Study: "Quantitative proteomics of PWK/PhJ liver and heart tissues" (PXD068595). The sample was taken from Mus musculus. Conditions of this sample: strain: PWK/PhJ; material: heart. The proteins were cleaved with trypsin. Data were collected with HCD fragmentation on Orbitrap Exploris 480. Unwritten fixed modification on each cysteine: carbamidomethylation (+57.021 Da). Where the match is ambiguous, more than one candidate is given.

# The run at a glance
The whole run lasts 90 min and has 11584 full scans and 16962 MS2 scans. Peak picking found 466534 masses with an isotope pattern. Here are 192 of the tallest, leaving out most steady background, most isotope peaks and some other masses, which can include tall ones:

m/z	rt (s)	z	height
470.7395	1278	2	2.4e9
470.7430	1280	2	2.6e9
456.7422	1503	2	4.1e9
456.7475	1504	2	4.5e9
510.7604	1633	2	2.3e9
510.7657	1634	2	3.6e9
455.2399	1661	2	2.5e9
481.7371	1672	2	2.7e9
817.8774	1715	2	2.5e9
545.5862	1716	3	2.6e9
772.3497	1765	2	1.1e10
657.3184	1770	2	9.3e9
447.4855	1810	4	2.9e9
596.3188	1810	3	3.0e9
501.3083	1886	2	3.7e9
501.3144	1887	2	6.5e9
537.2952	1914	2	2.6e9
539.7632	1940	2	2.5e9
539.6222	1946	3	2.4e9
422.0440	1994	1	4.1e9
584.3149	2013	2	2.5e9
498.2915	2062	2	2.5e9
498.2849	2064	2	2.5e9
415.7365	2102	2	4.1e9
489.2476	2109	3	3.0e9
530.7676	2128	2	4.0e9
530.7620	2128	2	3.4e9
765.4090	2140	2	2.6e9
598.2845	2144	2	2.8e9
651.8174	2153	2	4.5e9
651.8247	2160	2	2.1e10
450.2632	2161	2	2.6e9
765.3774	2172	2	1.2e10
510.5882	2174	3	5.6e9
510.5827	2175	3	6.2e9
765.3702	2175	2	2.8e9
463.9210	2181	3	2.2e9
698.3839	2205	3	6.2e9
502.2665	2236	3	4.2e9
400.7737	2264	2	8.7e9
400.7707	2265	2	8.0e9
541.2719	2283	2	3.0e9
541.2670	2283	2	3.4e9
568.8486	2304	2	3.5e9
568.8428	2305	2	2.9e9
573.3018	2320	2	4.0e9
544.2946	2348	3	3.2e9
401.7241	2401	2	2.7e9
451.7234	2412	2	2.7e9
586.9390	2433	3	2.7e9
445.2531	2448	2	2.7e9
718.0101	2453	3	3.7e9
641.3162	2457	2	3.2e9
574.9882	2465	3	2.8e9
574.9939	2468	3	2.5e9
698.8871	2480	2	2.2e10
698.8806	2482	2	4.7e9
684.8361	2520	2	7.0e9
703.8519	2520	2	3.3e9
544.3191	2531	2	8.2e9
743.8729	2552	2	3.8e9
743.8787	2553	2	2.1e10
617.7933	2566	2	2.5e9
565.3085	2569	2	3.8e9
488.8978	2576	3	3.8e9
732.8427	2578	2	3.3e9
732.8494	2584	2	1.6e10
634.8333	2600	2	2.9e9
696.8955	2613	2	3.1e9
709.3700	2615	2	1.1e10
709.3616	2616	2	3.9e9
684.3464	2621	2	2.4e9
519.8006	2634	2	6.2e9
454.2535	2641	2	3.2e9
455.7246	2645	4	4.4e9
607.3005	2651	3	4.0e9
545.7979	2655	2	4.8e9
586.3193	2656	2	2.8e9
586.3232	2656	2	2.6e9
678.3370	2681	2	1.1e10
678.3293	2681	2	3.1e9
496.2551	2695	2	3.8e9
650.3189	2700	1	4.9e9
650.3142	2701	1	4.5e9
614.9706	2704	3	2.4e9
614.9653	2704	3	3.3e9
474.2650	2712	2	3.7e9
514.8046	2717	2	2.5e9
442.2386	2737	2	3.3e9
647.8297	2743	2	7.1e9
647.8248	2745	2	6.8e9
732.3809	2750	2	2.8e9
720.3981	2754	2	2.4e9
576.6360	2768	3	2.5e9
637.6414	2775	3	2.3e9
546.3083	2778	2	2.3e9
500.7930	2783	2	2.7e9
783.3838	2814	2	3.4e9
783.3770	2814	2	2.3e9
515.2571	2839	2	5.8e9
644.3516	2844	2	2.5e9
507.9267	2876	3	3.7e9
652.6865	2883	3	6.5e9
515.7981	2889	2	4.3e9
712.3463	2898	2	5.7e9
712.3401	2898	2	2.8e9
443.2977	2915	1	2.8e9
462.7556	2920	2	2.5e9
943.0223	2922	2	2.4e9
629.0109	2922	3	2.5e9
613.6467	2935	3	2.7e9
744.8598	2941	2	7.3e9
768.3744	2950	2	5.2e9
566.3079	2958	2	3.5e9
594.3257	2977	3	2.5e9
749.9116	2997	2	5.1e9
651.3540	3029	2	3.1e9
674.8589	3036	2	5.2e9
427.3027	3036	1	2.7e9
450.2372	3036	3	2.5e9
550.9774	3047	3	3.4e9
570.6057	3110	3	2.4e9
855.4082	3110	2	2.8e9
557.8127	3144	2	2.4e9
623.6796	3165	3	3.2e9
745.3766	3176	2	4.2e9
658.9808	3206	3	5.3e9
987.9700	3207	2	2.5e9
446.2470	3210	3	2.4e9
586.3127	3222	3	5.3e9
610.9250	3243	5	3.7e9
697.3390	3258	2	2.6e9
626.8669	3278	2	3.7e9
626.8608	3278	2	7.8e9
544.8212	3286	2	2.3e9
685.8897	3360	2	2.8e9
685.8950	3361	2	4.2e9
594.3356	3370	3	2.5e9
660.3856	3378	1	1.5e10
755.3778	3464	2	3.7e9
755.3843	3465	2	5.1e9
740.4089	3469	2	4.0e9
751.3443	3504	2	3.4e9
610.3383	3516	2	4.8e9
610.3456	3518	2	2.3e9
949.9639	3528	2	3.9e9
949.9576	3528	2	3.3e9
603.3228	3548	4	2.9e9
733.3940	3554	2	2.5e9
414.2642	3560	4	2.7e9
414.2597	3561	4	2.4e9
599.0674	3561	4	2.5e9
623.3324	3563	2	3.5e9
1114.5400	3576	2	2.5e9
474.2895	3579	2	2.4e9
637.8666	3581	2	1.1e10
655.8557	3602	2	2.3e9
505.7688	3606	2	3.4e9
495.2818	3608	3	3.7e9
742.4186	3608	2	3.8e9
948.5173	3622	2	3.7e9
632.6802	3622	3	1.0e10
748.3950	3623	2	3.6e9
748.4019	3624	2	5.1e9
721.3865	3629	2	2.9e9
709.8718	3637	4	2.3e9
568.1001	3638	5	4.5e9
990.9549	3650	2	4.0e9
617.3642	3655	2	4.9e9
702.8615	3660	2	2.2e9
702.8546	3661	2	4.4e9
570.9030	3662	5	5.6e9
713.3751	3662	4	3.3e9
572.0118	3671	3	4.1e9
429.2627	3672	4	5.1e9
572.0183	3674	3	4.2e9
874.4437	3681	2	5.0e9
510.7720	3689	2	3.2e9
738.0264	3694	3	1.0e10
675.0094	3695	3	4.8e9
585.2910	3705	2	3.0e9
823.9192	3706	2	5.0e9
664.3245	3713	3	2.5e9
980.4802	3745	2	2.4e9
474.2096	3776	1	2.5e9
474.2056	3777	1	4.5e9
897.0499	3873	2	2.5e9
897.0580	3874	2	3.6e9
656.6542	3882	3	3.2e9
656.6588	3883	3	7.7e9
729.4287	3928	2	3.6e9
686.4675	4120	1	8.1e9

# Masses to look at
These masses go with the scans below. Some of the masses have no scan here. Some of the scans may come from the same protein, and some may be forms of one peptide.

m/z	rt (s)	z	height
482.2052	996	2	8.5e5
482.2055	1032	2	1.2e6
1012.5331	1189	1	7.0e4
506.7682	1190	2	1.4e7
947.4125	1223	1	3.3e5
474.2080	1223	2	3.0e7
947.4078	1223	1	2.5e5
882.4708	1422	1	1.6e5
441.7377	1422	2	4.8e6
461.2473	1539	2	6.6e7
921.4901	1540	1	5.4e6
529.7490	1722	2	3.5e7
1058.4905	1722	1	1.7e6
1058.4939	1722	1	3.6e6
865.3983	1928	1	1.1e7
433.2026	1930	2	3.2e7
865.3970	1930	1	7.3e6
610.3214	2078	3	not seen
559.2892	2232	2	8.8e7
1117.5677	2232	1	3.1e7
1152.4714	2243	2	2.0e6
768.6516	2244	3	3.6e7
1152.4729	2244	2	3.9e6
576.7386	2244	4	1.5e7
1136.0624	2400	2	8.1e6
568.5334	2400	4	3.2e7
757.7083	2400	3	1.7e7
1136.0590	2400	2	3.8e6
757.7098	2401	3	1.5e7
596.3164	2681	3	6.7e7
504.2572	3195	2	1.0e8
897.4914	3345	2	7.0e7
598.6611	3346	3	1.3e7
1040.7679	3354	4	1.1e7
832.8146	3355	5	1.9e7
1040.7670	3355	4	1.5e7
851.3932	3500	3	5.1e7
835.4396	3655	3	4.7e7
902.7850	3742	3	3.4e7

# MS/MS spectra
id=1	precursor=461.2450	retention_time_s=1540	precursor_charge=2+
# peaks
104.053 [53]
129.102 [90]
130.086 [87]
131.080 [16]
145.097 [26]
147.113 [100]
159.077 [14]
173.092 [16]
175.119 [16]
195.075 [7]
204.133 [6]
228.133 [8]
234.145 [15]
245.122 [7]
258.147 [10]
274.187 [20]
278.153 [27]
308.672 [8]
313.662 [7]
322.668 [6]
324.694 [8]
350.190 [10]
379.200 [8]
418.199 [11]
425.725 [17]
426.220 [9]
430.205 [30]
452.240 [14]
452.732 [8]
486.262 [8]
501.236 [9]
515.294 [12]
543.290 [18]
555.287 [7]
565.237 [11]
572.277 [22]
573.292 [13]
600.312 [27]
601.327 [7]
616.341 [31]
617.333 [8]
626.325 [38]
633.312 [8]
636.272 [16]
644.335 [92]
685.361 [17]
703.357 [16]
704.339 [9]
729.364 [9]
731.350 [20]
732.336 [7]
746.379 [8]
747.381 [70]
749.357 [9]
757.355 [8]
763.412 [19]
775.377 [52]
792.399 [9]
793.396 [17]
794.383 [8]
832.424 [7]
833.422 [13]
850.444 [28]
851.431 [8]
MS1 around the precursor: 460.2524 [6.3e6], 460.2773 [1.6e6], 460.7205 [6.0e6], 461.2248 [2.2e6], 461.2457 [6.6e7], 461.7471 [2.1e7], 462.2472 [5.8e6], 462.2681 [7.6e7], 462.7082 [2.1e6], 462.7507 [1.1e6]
Peptide candidates:
- ASDRLTMK (0.99)
Source protein: Titin (Ttn, A2ASS6)
Peak identities: 147.113 [y1] | 644.335 [b6] | 129.102 [y1-H2O] | 130.086 [y1-NH3] | 747.381 [a7] | 104.053 [immonium M] | 775.377 [b7] | 626.325 [b6-H2O] | 616.341 [a6] | 430.205 [b4] | 850.444 [y7] | 278.153 [y2] | 763.412 [y6] | 543.290 [b5] | 425.725 [y7(2+)] | 131.080 [a2] | 452.240 [precursor-H2O(2+)] | 159.077 [b2] | 833.422 [y7-NH3] | 515.294 [a5] | 746.379 [y6-NH3] | 324.694 [y5(2+)] | 452.732 [precursor-NH3(2+)] | 379.200 [y3] | 313.662 [b6-H2O(2+)] | 322.668 [b6(2+)]

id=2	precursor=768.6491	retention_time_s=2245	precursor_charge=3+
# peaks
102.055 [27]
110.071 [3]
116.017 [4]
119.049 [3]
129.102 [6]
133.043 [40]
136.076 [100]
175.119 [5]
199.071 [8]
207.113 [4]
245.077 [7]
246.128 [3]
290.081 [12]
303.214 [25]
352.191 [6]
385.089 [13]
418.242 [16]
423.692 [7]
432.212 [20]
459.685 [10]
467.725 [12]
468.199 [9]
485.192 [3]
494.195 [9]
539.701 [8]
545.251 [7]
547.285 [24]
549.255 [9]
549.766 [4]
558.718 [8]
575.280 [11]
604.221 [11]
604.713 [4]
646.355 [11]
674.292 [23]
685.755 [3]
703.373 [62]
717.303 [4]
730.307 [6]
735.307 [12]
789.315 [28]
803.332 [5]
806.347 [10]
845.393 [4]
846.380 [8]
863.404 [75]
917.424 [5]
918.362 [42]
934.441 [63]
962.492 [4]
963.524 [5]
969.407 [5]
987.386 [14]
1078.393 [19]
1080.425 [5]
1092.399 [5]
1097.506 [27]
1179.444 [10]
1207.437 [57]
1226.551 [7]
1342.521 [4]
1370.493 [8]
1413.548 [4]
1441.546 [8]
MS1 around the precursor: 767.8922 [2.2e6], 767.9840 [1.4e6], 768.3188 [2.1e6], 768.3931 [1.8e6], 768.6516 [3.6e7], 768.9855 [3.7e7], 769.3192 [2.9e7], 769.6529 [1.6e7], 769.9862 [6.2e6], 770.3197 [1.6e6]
Peptide candidates:
- DCRLEDECEYACGVEDRK (0.99)
Source protein: Titin (Ttn, A2ASS6)
Peak identities: 136.076 [immonium Y] | 863.404 [y7] | 934.441 [y8] | 703.373 [y6] | 1207.437 [b9] | 918.362 [b7] | 133.043 [immonium C(cam)] | 789.315 [b6] | 102.055 [immonium E] | 1097.506 [y9] | 303.214 [y2] | 547.285 [y4] | 674.292 [b5] | 1078.393 [b8] | 418.242 [y3] | 467.725 [y8(2+)] | 290.081 [internal EC] | 604.221 [b9(2+)] | 646.355 [y5] | 1179.444 [a9] | 459.685 [b7(2+)] | 549.255 [y9(2+)] | 846.380 [y7-NH3] | 1441.546 [b11] | 539.701 [b8(2+)] | 1370.493 [b10] | 1226.551 [y10] | 245.077 [internal ED] | 423.692 [y7-NH3(2+)] | 545.251 [b4] | 730.307 [y17(3+)] | 352.191 [y6(2+)] | 129.102 [y1-H2O] | 917.424 [y8-NH3] | 1413.548 [a11] | 845.393 [y7-H2O] | 685.755 [b10(2+)]

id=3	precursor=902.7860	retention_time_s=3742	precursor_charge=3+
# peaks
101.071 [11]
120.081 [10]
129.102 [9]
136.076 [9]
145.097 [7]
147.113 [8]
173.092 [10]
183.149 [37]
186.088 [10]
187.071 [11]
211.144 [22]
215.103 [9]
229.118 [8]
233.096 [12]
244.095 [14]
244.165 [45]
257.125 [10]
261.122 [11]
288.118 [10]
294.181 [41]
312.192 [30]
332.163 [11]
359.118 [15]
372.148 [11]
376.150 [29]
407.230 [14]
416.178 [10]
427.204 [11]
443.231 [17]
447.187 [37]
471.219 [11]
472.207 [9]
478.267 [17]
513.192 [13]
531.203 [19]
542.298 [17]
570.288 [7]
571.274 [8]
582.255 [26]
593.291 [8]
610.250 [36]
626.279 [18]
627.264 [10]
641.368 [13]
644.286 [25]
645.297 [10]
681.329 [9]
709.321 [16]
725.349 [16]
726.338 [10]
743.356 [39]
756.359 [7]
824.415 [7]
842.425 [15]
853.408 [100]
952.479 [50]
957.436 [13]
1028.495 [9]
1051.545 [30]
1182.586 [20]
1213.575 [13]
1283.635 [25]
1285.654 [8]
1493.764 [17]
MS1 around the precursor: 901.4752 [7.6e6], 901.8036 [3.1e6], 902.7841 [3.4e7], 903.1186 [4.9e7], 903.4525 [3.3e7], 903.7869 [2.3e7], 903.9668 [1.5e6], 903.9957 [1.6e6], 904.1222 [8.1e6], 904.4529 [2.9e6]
Peptide candidates:
- TADQDLVVDAGQPLTMVVPYDAYPK (0.99)
Source protein: Titin (Ttn, A2ASS6)
Peak identities: 853.408 [y7] | 952.479 [y8] | 244.165 [y2] | 294.181 [internal PLT-H2O] | 743.356 [b7] | 447.187 [internal PYDA] | 183.149 [internal PL-CO] | 610.250 [internal PYDAY] | 312.192 [internal PLT] | 1051.545 [y9] | 376.150 [internal PYD] | 1283.635 [y11] | 644.286 [b6] | 211.144 [internal PL] | 1182.586 [y10] | 531.203 [b5] | 626.279 [b6-H2O] | 443.231 [internal PLTM] | 542.298 [internal PLTMV] | 478.267 [y4] | 1493.764 [y13] | 725.349 [b7-H2O] | 842.425 [b8] | 359.118 [internal DQD] | 407.230 [y3] | 244.095 [internal DQ] | 1213.575 [b12] | 513.192 [b5-H2O] | 641.368 [internal PLTMVV] | 233.096 [internal TM] | 372.148 [internal DAGQ] | 101.071 [immonium Q] | 187.071 [internal AD] | 261.122 [internal PY] | 332.163 [internal TMV] | 427.204 [y7(2+)] | 186.088 [internal GQ] | 627.264 [b6-NH3] | 288.118 [b3] | 726.338 [b7-NH3] | 257.125 [internal AGQ] | 173.092 [b2] | 416.178 [b4] | 472.207 [internal DQDL] | 1028.495 [b10] | 129.102 [y1-H2O] | 136.076 [immonium Y] | 215.103 [internal VD] | 147.113 [y1] | 593.291 [y5] | 229.118 [internal DL] | 145.097 [a2] | 824.415 [b8-H2O] | 756.359 [y6]

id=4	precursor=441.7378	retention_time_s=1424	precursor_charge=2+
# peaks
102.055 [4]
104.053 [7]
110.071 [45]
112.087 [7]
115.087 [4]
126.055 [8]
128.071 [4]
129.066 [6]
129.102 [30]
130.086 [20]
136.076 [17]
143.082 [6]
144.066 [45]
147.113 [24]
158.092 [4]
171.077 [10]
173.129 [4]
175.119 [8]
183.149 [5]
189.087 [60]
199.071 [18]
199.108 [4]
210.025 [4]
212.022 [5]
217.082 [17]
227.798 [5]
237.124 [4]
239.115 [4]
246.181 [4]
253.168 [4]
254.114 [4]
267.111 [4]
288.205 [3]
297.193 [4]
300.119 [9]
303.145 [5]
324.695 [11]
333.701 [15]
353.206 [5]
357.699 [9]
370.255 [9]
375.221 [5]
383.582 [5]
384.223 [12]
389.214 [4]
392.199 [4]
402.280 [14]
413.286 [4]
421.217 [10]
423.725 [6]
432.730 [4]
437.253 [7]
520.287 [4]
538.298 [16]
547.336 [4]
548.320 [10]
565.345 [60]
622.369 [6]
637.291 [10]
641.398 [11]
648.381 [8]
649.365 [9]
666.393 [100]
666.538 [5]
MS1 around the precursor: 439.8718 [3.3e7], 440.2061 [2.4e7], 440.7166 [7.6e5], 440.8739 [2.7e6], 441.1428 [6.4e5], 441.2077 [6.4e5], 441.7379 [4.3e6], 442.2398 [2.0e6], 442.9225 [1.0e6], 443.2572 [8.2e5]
Peptide candidates:
- DTTYRVK (0.99)
Source protein: Titin (Ttn, A2ASS6)
Peak identities: 666.393 [y5] | 189.087 [a2] | 565.345 [y4] | 129.102 [y1-H2O] | 147.113 [y1] | 130.086 [y1-NH3] | 199.071 [b2-H2O] | 217.082 [b2] | 136.076 [immonium Y] | 333.701 [y5(2+)] | 402.280 [y3] | 384.223 [y6(2+)] | 324.695 [y5-H2O(2+)] | 421.217 [internal TYR] | 637.291 [b5] | 548.320 [y4-NH3] | 649.365 [y5-NH3] | 300.119 [b3-H2O] | 648.381 [y5-H2O] | 112.087 [immonium R-NH3] | 375.221 [y6-H2O(2+)] | 520.287 [internal TYRV] | 246.181 [y2] | 547.336 [y4-H2O] | 432.730 [precursor-H2O(2+)]

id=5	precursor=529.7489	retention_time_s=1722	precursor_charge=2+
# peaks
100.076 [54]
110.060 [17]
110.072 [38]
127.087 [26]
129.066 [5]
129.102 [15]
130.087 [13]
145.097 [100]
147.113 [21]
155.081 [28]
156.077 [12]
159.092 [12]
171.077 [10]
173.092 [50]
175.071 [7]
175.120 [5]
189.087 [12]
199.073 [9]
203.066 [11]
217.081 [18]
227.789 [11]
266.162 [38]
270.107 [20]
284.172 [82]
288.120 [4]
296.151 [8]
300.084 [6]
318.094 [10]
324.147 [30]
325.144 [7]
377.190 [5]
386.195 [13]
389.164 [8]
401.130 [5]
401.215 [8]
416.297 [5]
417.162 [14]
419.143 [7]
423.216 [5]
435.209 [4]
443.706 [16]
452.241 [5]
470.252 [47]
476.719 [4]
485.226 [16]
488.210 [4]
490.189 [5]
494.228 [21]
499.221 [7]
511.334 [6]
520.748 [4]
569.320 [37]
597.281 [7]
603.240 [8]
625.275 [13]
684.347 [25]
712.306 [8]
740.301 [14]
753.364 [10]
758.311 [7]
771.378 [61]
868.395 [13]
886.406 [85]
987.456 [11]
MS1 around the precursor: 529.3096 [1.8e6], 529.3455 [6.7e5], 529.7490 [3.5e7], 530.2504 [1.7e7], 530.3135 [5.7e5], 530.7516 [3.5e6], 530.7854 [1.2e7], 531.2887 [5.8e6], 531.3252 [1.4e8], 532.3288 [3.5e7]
Peptide candidates:
- ATDSDVWHK (0.99)
Source protein: Titin (Ttn, A2ASS6)
Peak identities: 145.097 [a2] | 886.406 [y7] | 284.172 [y2] | 771.378 [y6] | 173.092 [b2] | 470.252 [y3] | 266.162 [y2-H2O] | 110.072 [immonium H] | 569.320 [y4] | 324.147 [internal WH] | 155.081 [b2-H2O] | 684.347 [y5] | 147.113 [y1] | 494.228 [y8(2+)] | 270.107 [b3-H2O] | 217.081 [internal TD] | 443.706 [y7(2+)] | 485.226 [y8-H2O(2+)] | 129.102 [y1-H2O] | 417.162 [internal DSDV] | 130.087 [y1-NH3] | 386.195 [y6(2+)] | 868.395 [y7-H2O] | 189.087 [internal TD-CO] | 159.092 [immonium W] | 203.066 [internal DS] | 987.456 [y8] | 753.364 [y6-H2O] | 318.094 [internal DSD] | 199.073 [internal TD-H2O] | 296.151 [internal WH-CO] | 419.143 [internal TDSD] | 175.071 [internal DS-CO] | 300.084 [internal DSD-H2O] | 377.190 [y6-H2O(2+)] | 423.216 [internal VWH] | 452.241 [y3-H2O] | 288.120 [b3] | 520.748 [precursor-H2O(2+)]

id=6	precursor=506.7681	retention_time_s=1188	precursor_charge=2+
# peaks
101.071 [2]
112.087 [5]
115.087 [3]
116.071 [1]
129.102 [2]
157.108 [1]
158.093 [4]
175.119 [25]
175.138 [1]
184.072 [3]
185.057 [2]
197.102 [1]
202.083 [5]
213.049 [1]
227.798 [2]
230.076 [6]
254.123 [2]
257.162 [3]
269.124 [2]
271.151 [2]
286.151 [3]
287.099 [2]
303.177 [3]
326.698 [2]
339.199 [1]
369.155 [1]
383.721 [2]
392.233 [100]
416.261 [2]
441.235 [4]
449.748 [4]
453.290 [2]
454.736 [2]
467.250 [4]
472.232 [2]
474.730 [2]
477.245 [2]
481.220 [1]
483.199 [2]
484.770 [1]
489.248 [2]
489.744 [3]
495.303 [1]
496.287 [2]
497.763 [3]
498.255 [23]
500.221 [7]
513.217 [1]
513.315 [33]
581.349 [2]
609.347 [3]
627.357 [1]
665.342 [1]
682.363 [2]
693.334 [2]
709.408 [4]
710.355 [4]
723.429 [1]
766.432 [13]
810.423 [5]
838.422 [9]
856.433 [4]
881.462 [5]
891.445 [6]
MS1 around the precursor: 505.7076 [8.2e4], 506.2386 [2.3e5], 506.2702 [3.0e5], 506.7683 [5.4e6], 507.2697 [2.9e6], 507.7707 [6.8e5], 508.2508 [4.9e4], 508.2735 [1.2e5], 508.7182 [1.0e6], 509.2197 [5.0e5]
Peptide candidates:
- NDGGRPIQR (0.99)
Source protein: Titin (Ttn, A2ASS6)
Peak identities: 392.233 [y7(2+)] | 513.315 [y4] | 175.119 [y1] | 498.255 [precursor-NH3(2+)] | 766.432 [y7-NH3] | 838.422 [b8] | 500.221 [b5] | 230.076 [b2] | 881.462 [y8-NH3] | 112.087 [immonium R-NH3] | 202.083 [a2] | 810.423 [a8] | 709.408 [y6-NH3] | 441.235 [y8-NH3(2+)] | 158.093 [y1-NH3] | 710.355 [b7] | 449.748 [y8(2+)] | 257.162 [y4(2+)] | 497.763 [precursor-H2O(2+)] | 286.151 [y2-NH3] | 303.177 [y2] | 682.363 [a7] | 693.334 [b7-NH3] | 326.698 [y5-NH3(2+)] | 496.287 [y4-NH3] | 271.151 [internal GGR] | 383.721 [y7-NH3(2+)] | 483.199 [b5-NH3] | 416.261 [y3] | 101.071 [immonium Q] | 287.099 [b3] | 495.303 [y4-H2O] | 213.049 [b2-NH3] | 157.108 [y1-H2O]

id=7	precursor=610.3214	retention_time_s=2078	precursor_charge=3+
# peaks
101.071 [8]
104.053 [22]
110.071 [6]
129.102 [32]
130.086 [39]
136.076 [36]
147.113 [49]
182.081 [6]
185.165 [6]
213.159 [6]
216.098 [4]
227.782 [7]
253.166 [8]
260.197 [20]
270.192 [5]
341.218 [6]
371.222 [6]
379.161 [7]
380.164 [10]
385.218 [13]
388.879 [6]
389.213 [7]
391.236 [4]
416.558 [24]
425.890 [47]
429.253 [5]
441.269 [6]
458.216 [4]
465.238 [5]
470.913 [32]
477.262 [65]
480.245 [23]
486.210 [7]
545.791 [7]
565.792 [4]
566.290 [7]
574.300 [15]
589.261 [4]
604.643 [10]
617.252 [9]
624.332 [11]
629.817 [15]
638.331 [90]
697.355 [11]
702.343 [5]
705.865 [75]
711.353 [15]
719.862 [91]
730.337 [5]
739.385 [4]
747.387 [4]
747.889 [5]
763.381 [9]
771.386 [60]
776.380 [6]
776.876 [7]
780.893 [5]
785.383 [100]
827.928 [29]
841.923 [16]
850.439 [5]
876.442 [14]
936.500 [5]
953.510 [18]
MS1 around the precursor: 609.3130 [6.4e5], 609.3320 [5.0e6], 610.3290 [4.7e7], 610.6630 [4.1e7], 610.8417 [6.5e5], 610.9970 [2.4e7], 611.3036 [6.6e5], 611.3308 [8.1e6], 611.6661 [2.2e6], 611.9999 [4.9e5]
Peptide candidates:
- IRDSLRPDHGQYMIK (0.99)
Source protein: Titin (Ttn, A2ASS6)
Peak identities: 785.383 [b13(2+)] | 719.862 [b12(2+)] | 638.331 [b11(2+)] | 477.262 [b8(2+)] | 771.386 [y13-H2O(2+)] | 147.113 [y1] | 130.086 [y1-NH3] | 136.076 [immonium Y] | 129.102 [y1-H2O] | 104.053 [immonium M] | 260.197 [y2] | 953.510 [b8] | 841.923 [b14(2+)] | 574.300 [b10(2+)] | 629.817 [b11-NH3(2+)] | 711.353 [b12-NH3(2+)] | 876.442 [y7] | 385.218 [b3] | 604.643 [precursor-NH3(3+)] | 253.166 [b2-NH3] | 101.071 [immonium Q] | 486.210 [internal HGQY] | 776.876 [b13-NH3(2+)] | 545.791 [b9(2+)] | 371.222 [b6(2+)] | 110.071 [immonium H] | 776.380 [b13-H2O(2+)] | 270.192 [b2] | 391.236 [y3] | 739.385 [y6] | 565.792 [b10-NH3(2+)]

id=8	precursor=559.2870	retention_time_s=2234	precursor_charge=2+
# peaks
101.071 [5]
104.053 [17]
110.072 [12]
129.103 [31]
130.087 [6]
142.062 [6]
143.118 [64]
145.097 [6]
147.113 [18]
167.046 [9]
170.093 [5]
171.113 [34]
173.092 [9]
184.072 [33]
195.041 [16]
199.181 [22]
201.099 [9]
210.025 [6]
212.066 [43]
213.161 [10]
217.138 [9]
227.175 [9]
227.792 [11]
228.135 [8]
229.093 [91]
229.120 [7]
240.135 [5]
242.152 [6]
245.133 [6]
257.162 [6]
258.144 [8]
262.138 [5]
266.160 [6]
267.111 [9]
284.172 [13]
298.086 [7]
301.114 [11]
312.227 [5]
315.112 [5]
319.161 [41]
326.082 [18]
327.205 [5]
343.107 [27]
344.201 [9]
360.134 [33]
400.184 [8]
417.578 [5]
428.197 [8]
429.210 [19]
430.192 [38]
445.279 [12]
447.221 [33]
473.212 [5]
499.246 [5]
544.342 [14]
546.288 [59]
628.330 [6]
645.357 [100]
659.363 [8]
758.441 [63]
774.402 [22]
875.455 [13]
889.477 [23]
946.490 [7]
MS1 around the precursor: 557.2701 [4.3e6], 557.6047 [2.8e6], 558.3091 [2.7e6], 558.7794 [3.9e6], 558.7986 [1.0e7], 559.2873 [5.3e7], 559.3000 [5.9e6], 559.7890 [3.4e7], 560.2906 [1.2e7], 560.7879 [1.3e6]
Peptide candidates:
- NNMIVVQGDK (0.99)
Source protein: Titin (Ttn, A2ASS6)
Peak identities: 645.357 [y6] | 229.093 [b2] | 758.441 [y7] | 546.288 [y5] | 212.066 [b2-NH3] | 319.161 [y3] | 430.192 [y4-NH3] | 360.134 [b3] | 447.221 [y4] | 129.103 [y1-H2O] | 343.107 [b3-NH3] | 889.477 [y8] | 429.210 [y4-H2O] | 147.113 [y1] | 104.053 [immonium M] | 301.114 [internal QGD] | 213.161 [internal IV] | 201.099 [a2] | 344.201 [internal MIV] | 217.138 [internal MI-CO] | 228.135 [internal VQ] | 400.184 [internal VQGD] | 245.133 [internal MI] | 130.087 [y1-NH3] | 628.330 [y6-NH3] | 262.138 [y2] | 312.227 [internal IVV] | 327.205 [internal VVQ] | 473.212 [b4] | 101.071 [immonium Q]

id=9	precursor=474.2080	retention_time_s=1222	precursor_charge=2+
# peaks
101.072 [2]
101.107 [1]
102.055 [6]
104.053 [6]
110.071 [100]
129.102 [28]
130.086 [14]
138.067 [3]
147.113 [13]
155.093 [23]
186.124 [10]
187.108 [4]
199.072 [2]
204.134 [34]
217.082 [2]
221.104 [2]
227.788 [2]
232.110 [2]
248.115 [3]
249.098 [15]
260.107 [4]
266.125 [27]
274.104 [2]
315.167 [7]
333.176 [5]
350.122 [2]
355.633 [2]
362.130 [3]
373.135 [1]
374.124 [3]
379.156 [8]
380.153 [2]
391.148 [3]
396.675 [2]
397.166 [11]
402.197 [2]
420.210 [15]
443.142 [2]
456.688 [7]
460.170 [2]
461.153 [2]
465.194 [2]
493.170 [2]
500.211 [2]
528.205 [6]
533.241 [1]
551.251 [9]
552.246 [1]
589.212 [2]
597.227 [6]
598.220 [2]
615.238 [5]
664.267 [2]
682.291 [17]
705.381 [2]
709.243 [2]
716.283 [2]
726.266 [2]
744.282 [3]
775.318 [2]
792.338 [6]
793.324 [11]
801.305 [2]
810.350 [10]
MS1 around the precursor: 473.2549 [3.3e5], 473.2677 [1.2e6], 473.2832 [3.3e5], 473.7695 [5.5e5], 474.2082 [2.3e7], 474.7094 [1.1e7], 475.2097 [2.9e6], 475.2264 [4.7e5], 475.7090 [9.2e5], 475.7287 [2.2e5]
Peptide candidates:
- HQMMSEGK (0.99)
Source protein: Titin (Ttn, A2ASS6)
Peak identities: 110.071 [immonium H] | 204.134 [y2] | 129.102 [y1-H2O] | 266.125 [b2] | 682.291 [y6] | 420.210 [y4] | 249.098 [b2-NH3] | 130.086 [y1-NH3] | 147.113 [y1] | 397.166 [b3] | 793.324 [y7-NH3] | 186.124 [y2-H2O] | 810.350 [y7] | 551.251 [y5] | 379.156 [b3-H2O] | 315.167 [y3-H2O] | 597.227 [b5-H2O] | 528.205 [b4] | 102.055 [immonium E] | 792.338 [y7-H2O] | 104.053 [immonium M] | 333.176 [y3] | 615.238 [b5] | 260.107 [internal QM] | 187.108 [y2-NH3] | 744.282 [b6] | 248.115 [b2-H2O] | 391.148 [internal QMM] | 801.305 [b7] | 274.104 [internal SEG] | 726.266 [b6-H2O] | 500.211 [a4] | 199.072 [internal SE-H2O] | 101.072 [immonium Q] | 217.082 [internal SE] | 232.110 [internal QM-CO] | 396.675 [y7-H2O(2+)] | 716.283 [a6] | 350.122 [internal MMS] | 402.197 [y4-H2O] | 533.241 [y5-H2O] | 101.107 [immonium K]

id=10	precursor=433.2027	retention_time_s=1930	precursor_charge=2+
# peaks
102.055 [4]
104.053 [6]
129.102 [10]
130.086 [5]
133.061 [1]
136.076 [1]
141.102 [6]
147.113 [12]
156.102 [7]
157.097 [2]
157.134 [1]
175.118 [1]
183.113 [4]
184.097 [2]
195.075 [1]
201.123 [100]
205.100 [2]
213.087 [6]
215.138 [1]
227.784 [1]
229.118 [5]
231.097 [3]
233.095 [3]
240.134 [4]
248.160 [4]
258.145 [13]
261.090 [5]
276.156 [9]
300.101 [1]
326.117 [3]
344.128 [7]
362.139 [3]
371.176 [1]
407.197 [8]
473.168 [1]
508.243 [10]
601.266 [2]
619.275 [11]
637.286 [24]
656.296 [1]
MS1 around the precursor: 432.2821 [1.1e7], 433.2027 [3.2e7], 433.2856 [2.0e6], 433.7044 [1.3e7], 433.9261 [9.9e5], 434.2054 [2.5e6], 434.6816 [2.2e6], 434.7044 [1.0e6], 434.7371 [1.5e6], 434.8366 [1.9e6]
Peptide candidates:
- DIETMEK (0.98)
Source protein: Titin (Ttn, A2ASS6)
Peak identities: 201.123 [a2] | 637.286 [y5] | 258.145 [y2-H2O] | 147.113 [y1] | 619.275 [y5-H2O] | 508.243 [y4] | 129.102 [y1-H2O] | 276.156 [y2] | 407.197 [y3] | 344.128 [internal ETM-H2O] | 104.053 [immonium M] | 213.087 [internal ET-H2O] | 130.086 [y1-NH3] | 261.090 [internal ME] | 229.118 [b2] | 102.055 [immonium E] | 231.097 [internal ET] | 233.095 [internal TM] | 362.139 [internal ETM] | 205.100 [internal TM-CO]

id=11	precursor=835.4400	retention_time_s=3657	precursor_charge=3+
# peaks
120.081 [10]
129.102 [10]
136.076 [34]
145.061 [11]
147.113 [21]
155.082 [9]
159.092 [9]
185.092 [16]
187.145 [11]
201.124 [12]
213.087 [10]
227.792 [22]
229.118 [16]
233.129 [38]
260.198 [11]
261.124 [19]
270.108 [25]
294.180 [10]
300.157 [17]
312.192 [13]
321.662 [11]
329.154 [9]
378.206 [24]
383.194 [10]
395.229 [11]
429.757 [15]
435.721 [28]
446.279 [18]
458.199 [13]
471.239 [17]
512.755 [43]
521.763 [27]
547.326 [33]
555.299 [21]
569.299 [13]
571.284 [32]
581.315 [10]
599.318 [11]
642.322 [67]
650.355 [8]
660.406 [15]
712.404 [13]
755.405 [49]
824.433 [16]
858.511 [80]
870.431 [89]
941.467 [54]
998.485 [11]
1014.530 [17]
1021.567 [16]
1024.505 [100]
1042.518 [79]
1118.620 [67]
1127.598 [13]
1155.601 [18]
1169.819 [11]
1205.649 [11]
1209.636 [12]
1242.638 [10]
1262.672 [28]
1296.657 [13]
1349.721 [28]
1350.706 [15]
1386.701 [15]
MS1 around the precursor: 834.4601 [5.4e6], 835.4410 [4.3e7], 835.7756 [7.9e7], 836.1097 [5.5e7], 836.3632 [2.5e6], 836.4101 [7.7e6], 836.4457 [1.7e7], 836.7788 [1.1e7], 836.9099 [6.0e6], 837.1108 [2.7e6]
Peptide candidates:
- RGDEIALDATISGSPYPTITWIK (0.99)
Source protein: Titin (Ttn, A2ASS6)
Peak identities: 1024.505 [b10-H2O] | 870.431 [b8] | 858.511 [y7] | 1042.518 [b10] | 1118.620 [y9] | 642.322 [b6] | 941.467 [b9] | 755.405 [b7] | 512.755 [b10-H2O(2+)] | 233.129 [internal PY-CO] | 136.076 [immonium Y] | 547.326 [y4] | 571.284 [b5] | 1262.672 [y11] | 435.721 [b8(2+)] | 1349.721 [y12] | 521.763 [b10(2+)] | 378.206 [b7(2+)] | 147.113 [y1] | 261.124 [internal PY] | 1155.601 [b11] | 446.279 [y3] | 300.157 [internal ALD] | 471.239 [b9(2+)] | 229.118 [internal LD] | 1021.567 [y8] | 185.092 [internal SP] | 429.757 [y7(2+)] | 1386.701 [b14] | 660.406 [y5] | 312.192 [internal PTI] | 712.404 [internal PTITWI] | 458.199 [b4] | 569.299 [b11-H2O(2+)] | 201.124 [internal IS] | 599.318 [internal PTITW] | 260.198 [y2] | 1205.649 [y10] | 145.061 [internal SG] | 321.662 [b6(2+)] | 129.102 [y1-H2O] | 294.180 [internal PTI-H2O] | 1242.638 [b12] | 159.092 [immonium W] | 329.154 [b3]

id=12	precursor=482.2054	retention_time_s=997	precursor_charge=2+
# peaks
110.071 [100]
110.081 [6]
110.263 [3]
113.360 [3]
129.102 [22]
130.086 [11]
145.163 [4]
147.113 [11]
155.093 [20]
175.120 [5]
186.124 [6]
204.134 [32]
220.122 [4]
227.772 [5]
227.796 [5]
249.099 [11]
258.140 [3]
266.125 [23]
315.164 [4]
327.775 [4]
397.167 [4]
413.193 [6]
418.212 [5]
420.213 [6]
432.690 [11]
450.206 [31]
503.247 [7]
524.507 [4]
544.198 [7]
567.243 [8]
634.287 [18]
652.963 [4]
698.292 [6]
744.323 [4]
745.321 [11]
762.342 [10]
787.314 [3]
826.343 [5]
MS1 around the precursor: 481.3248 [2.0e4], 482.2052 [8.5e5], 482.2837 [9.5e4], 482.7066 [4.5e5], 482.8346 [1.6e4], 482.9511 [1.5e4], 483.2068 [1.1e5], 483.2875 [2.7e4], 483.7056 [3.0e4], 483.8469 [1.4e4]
Compared with scan 9, this peptide measures about 15.99 Da heavier. Recurring here: scan 9's b2, b3, y1, y2 and y4. Shifted by that mass: scan 9's b4 to 544.198, y5 to 567.243, y6 to 698.292, y7 to 826.343.
Peptide candidates:
- HQMM[+15.9949]SEGK (0.98)
Source protein: Titin (Ttn, A2ASS6)
Peak identities: 110.071 [immonium H] | 204.134 [y2] | 450.206 [precursor-CH4SO(2+)] | 266.125 [b2] | 129.102 [y1-H2O] | 634.287 [y6-CH4SO] | 147.113 [y1] | 130.086 [y1-NH3] | 249.099 [b2-NH3] | 762.342 [y7-CH4SO] | 567.243 [y5] | 503.247 [y5-CH4SO] | 544.198 [b4] | 186.124 [y2-H2O] | 698.292 [y6] | 420.213 [y4] | 826.343 [y7] | 397.167 [b3] | 315.164 [y3-H2O]

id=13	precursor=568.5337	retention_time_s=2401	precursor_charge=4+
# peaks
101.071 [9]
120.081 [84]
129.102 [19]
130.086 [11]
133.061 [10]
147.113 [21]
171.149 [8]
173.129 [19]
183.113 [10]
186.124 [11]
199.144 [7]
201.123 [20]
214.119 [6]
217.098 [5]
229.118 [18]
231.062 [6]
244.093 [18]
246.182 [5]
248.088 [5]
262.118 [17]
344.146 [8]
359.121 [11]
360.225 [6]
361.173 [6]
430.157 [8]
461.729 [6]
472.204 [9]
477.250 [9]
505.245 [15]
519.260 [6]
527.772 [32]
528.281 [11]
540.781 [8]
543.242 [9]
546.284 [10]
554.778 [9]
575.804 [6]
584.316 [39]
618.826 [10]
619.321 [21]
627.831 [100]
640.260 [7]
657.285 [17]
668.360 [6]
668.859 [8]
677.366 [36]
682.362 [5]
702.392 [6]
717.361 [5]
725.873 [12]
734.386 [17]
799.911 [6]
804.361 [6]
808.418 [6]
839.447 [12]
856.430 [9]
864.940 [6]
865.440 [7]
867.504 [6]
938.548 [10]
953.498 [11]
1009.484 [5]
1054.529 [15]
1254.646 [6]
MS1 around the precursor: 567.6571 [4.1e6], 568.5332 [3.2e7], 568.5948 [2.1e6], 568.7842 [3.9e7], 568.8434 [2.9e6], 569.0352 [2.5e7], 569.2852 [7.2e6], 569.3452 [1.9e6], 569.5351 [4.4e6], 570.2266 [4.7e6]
Peptide candidates:
- LDDQANFNVSLTNHRGENVK (0.99)
Source protein: Titin (Ttn, A2ASS6)
Peak identities: 627.831 [y11(2+)] | 120.081 [immonium F] | 584.316 [y10(2+)] | 677.366 [y12(2+)] | 527.772 [y9(2+)] | 619.321 [y11-NH3(2+)] | 147.113 [y1] | 201.123 [a2] | 129.102 [y1-H2O] | 244.093 [internal DQ] | 229.118 [b2] | 262.118 [internal NF] | 734.386 [y13(2+)] | 657.285 [b6] | 1054.529 [y9] | 839.447 [y7] | 725.873 [y13-NH3(2+)] | 186.124 [internal NV-CO] | 528.281 [y5-H2O] | 953.498 [y8] | 130.086 [y1-NH3] | 359.121 [internal DDQ] | 618.826 [y11-H2O(2+)] | 546.284 [y5] | 472.204 [b4] | 856.430 [y15-NH3(2+)] | 543.242 [b5] | 101.071 [immonium Q] | 477.250 [y8(2+)] | 430.157 [internal DDQA] | 344.146 [b3] | 668.859 [y12-NH3(2+)] | 640.260 [b6-NH3] | 865.440 [y15(2+) isotope] | 231.062 [internal DD] | 1254.646 [y11] | 214.119 [internal NV] | 519.260 [y9-NH3(2+)] | 668.360 [y12-H2O(2+)] | 360.225 [y3] | 575.804 [y10-NH3(2+)] | 864.940 [y15(2+)] | 804.361 [b7] | 702.392 [y6] | 246.182 [y2]

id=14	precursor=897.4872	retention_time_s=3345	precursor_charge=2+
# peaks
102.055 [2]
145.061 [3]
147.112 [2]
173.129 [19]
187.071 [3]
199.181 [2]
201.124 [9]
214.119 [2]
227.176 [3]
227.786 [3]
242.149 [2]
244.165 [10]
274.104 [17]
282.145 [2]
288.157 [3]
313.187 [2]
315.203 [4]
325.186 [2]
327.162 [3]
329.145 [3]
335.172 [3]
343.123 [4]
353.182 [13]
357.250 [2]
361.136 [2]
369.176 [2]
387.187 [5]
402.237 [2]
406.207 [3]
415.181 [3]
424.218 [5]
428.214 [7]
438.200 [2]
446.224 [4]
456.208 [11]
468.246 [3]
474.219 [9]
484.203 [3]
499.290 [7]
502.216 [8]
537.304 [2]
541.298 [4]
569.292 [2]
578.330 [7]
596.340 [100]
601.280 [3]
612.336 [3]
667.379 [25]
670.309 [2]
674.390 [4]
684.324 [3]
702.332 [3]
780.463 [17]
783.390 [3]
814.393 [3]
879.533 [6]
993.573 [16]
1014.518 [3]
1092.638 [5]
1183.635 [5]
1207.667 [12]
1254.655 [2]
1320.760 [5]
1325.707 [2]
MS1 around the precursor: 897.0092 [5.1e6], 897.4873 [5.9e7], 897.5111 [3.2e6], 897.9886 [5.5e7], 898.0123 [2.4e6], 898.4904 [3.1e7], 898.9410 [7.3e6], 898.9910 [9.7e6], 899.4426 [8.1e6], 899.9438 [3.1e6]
Peptide candidates:
- SISGEIN[+0.9840]VNVIAPPSAPK (0.99)
Source protein: Titin (Ttn, A2ASS6)
Peak identities: 596.340 [y6] | 667.379 [y7] | 173.129 [a2] | 274.104 [internal SGE] | 780.463 [y8] | 993.573 [y10] | 353.182 [internal APPS] | 1207.667 [y12] | 456.208 [b5-H2O] | 244.165 [y2] | 201.124 [b2] | 474.219 [b5] | 499.290 [y5] | 428.214 [internal N[+0.9840]VNV] | 578.330 [y6-H2O] | 879.533 [y9] | 387.187 [internal ISGE] | 1092.638 [y11] | 1320.760 [y13] | 446.224 [a5] | 315.203 [y3] | 145.061 [internal SG] | 684.324 [b7-H2O] | 329.145 [internal N[+0.9840]VN] | 702.332 [b7] | 327.162 [b4-H2O] | 187.071 [internal GE] | 415.181 [internal GEIN[+0.9840]] | 288.157 [b3] | 1014.518 [b10] | 783.390 [b8-H2O] | 214.119 [internal VN] | 569.292 [b6-H2O] | 282.145 [internal PPS] | 102.055 [immonium E] | 313.187 [internal VNV] | 147.112 [y1] | 402.237 [y4]

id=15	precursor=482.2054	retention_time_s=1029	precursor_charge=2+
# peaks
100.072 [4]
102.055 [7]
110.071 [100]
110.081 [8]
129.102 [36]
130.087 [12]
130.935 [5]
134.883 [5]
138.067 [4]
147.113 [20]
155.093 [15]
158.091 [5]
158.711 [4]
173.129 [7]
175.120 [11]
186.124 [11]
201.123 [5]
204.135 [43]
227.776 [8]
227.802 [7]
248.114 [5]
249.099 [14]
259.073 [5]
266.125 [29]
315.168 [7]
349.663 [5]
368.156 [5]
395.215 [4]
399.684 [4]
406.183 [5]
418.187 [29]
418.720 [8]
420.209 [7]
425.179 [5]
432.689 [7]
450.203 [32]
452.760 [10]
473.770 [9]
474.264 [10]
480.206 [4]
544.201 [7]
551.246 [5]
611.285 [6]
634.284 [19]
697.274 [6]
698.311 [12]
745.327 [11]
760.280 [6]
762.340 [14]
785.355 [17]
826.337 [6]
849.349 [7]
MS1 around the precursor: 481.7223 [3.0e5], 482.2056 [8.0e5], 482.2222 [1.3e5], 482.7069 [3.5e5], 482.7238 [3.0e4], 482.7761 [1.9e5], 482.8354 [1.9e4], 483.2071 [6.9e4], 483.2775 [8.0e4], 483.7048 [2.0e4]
Same precursor as scan 12. A modification may sit on another residue here, which would move the fragments between the two sites. The peaks in common include that scan's b2, b4, y1, y2, y4 and y7.
Peptide candidates:
- HQM[+15.9949]MSEGK (0.85)
- HQMM[+15.9949]SEGK (0.10)
Positional isomers that this scan does not fully resolve.
Source protein: Titin (Ttn, A2ASS6)
Peak identities (top candidate): 110.071 [immonium H] | 204.135 [y2] | 129.102 [y1-H2O] | 450.203 [precursor-CH4SO(2+)] | 266.125 [b2] | 147.113 [y1] | 634.284 [y6-CH4SO] | 762.340 [y7-CH4SO] | 249.099 [b2-NH3] | 130.087 [y1-NH3] | 186.124 [y2-H2O] | 315.168 [y3-H2O] | 102.055 [immonium E] | 420.209 [y4] | 544.201 [b4] | 826.337 [y7] | 760.280 [b6] | 551.246 [y5] | 248.114 [b2-H2O] | 480.206 [b4-CH4SO]

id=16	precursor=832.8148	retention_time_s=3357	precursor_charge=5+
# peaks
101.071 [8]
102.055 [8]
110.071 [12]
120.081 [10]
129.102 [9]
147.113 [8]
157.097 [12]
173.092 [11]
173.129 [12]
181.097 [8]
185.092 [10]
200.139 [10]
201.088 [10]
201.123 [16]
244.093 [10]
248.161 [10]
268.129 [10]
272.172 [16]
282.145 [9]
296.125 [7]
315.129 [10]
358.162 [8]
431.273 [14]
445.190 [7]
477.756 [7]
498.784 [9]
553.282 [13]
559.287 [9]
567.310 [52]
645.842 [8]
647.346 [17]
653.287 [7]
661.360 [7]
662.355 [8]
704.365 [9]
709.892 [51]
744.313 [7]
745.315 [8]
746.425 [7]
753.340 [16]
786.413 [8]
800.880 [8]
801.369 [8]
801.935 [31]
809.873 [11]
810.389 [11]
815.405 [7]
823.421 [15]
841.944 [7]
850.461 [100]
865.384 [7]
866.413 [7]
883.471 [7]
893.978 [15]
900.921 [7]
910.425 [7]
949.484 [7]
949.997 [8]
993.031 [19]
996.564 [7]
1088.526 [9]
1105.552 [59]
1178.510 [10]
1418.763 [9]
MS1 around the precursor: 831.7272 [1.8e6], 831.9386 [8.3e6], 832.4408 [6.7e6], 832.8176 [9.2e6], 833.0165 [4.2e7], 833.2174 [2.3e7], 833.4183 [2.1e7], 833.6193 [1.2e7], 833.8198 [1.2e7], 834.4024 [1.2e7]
Peptide candidates:
- AENEAGVGHPSEPTEILSIEDPTSPPSPPLDLHVTDAGRK (0.90)
Source protein: Titin (Ttn, A2ASS6)
Peak identities: 850.461 [y16(2+)] | 567.310 [y16(3+)] | 709.892 [y13(2+)] | 801.935 [y15(2+)] | 993.031 [y19(2+)] | 647.346 [y6] | 753.340 [b15(2+)] | 201.123 [internal LS] | 893.978 [y17(2+)] | 431.273 [y4] | 157.097 [internal GV] | 110.071 [immonium H] | 173.129 [internal LS-CO] | 173.092 [a2] | 809.873 [b16(2+)] | 201.088 [b2] | 315.129 [b3] | 1178.510 [b12] | 185.092 [internal PS] | 244.093 [internal EN] | 498.784 [y9(2+)] | 1418.763 [y13] | 129.102 [y1-H2O] | 282.145 [internal SPP] | 801.369 [b16-NH3(2+)] | 102.055 [immonium E] | 147.113 [y1] | 358.162 [internal IED] | 662.355 [y19(3+)] | 865.384 [b9] | 746.425 [y7] | 653.287 [b7-H2O] | 900.921 [b18-H2O(2+)] | 996.564 [y9] | 744.313 [b15-H2O(2+)] | 445.190 [internal SIED] | 866.413 [b17(2+)] | 883.471 [y8] | 841.944 [y16-NH3(2+)] | 661.360 [y12(2+)]

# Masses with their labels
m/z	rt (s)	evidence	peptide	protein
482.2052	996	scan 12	HQMM[+15.9949]SEGK	Ttn
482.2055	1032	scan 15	HQM[+15.9949]MSEGK (site uncertain)	Ttn
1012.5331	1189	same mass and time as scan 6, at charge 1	NDGGRPIQR	Ttn
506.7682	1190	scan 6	NDGGRPIQR	Ttn
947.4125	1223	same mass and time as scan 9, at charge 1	HQMMSEGK	Ttn
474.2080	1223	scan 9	HQMMSEGK	Ttn
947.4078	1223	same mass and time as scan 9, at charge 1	HQMMSEGK	Ttn
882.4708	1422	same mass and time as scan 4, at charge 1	DTTYRVK	Ttn
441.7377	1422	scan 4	DTTYRVK	Ttn
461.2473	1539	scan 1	ASDRLTMK	Ttn
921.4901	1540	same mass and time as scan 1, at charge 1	ASDRLTMK	Ttn
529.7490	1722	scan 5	ATDSDVWHK	Ttn
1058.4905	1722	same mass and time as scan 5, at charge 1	ATDSDVWHK	Ttn
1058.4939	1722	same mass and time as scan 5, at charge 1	ATDSDVWHK	Ttn
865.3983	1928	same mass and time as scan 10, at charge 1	DIETMEK	Ttn
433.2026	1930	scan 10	DIETMEK	Ttn
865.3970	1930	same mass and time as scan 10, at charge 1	DIETMEK	Ttn
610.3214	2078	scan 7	IRDSLRPDHGQYMIK	Ttn
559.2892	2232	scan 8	NNMIVVQGDK	Ttn
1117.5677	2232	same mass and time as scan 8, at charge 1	NNMIVVQGDK	Ttn
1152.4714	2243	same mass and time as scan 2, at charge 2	DCRLEDECEYACGVEDRK	Ttn
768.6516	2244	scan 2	DCRLEDECEYACGVEDRK	Ttn
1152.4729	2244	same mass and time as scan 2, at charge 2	DCRLEDECEYACGVEDRK	Ttn
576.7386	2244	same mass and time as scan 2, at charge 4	DCRLEDECEYACGVEDRK	Ttn
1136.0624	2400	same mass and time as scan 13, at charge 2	LDDQANFNVSLTNHRGENVK	Ttn
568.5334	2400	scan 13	LDDQANFNVSLTNHRGENVK	Ttn
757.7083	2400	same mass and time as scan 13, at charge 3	LDDQANFNVSLTNHRGENVK	Ttn
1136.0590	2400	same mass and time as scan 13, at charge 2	LDDQANFNVSLTNHRGENVK	Ttn
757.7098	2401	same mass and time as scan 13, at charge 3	LDDQANFNVSLTNHRGENVK	Ttn
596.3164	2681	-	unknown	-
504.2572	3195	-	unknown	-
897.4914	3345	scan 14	SISGEIN[+0.9840]VNVIAPPSAPK	Ttn
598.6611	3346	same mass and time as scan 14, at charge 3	SISGEIN[+0.9840]VNVIAPPSAPK	Ttn
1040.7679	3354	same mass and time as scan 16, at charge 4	AENEAGVGHPSEPTEILSIEDPTSPPSPPLDLHVTDAGRK	Ttn
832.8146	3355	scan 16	AENEAGVGHPSEPTEILSIEDPTSPPSPPLDLHVTDAGRK	Ttn
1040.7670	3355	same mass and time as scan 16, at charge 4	AENEAGVGHPSEPTEILSIEDPTSPPSPPLDLHVTDAGRK	Ttn
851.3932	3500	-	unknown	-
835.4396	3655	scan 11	RGDEIALDATISGSPYPTITWIK	Ttn
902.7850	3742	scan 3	TADQDLVVDAGQPLTMVVPYDAYPK	Ttn

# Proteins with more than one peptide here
- Scans 1, 2, 3, 4, 5, 6, 7, 8, 9, 10, 11, 12, 13, 14, 15 and 16: 14 peptides of Titin (Ttn, A2ASS6). These scans cover residues 14492-14511, 14531-14537, 14672-14689, 14736-14753, 14793-14817, 15264-15281, 15613-15621, 15728-15734, 15998-16006, 16049-16088, 16218-16225, 16482-16504 and 16557-16571 of its 35213 residues.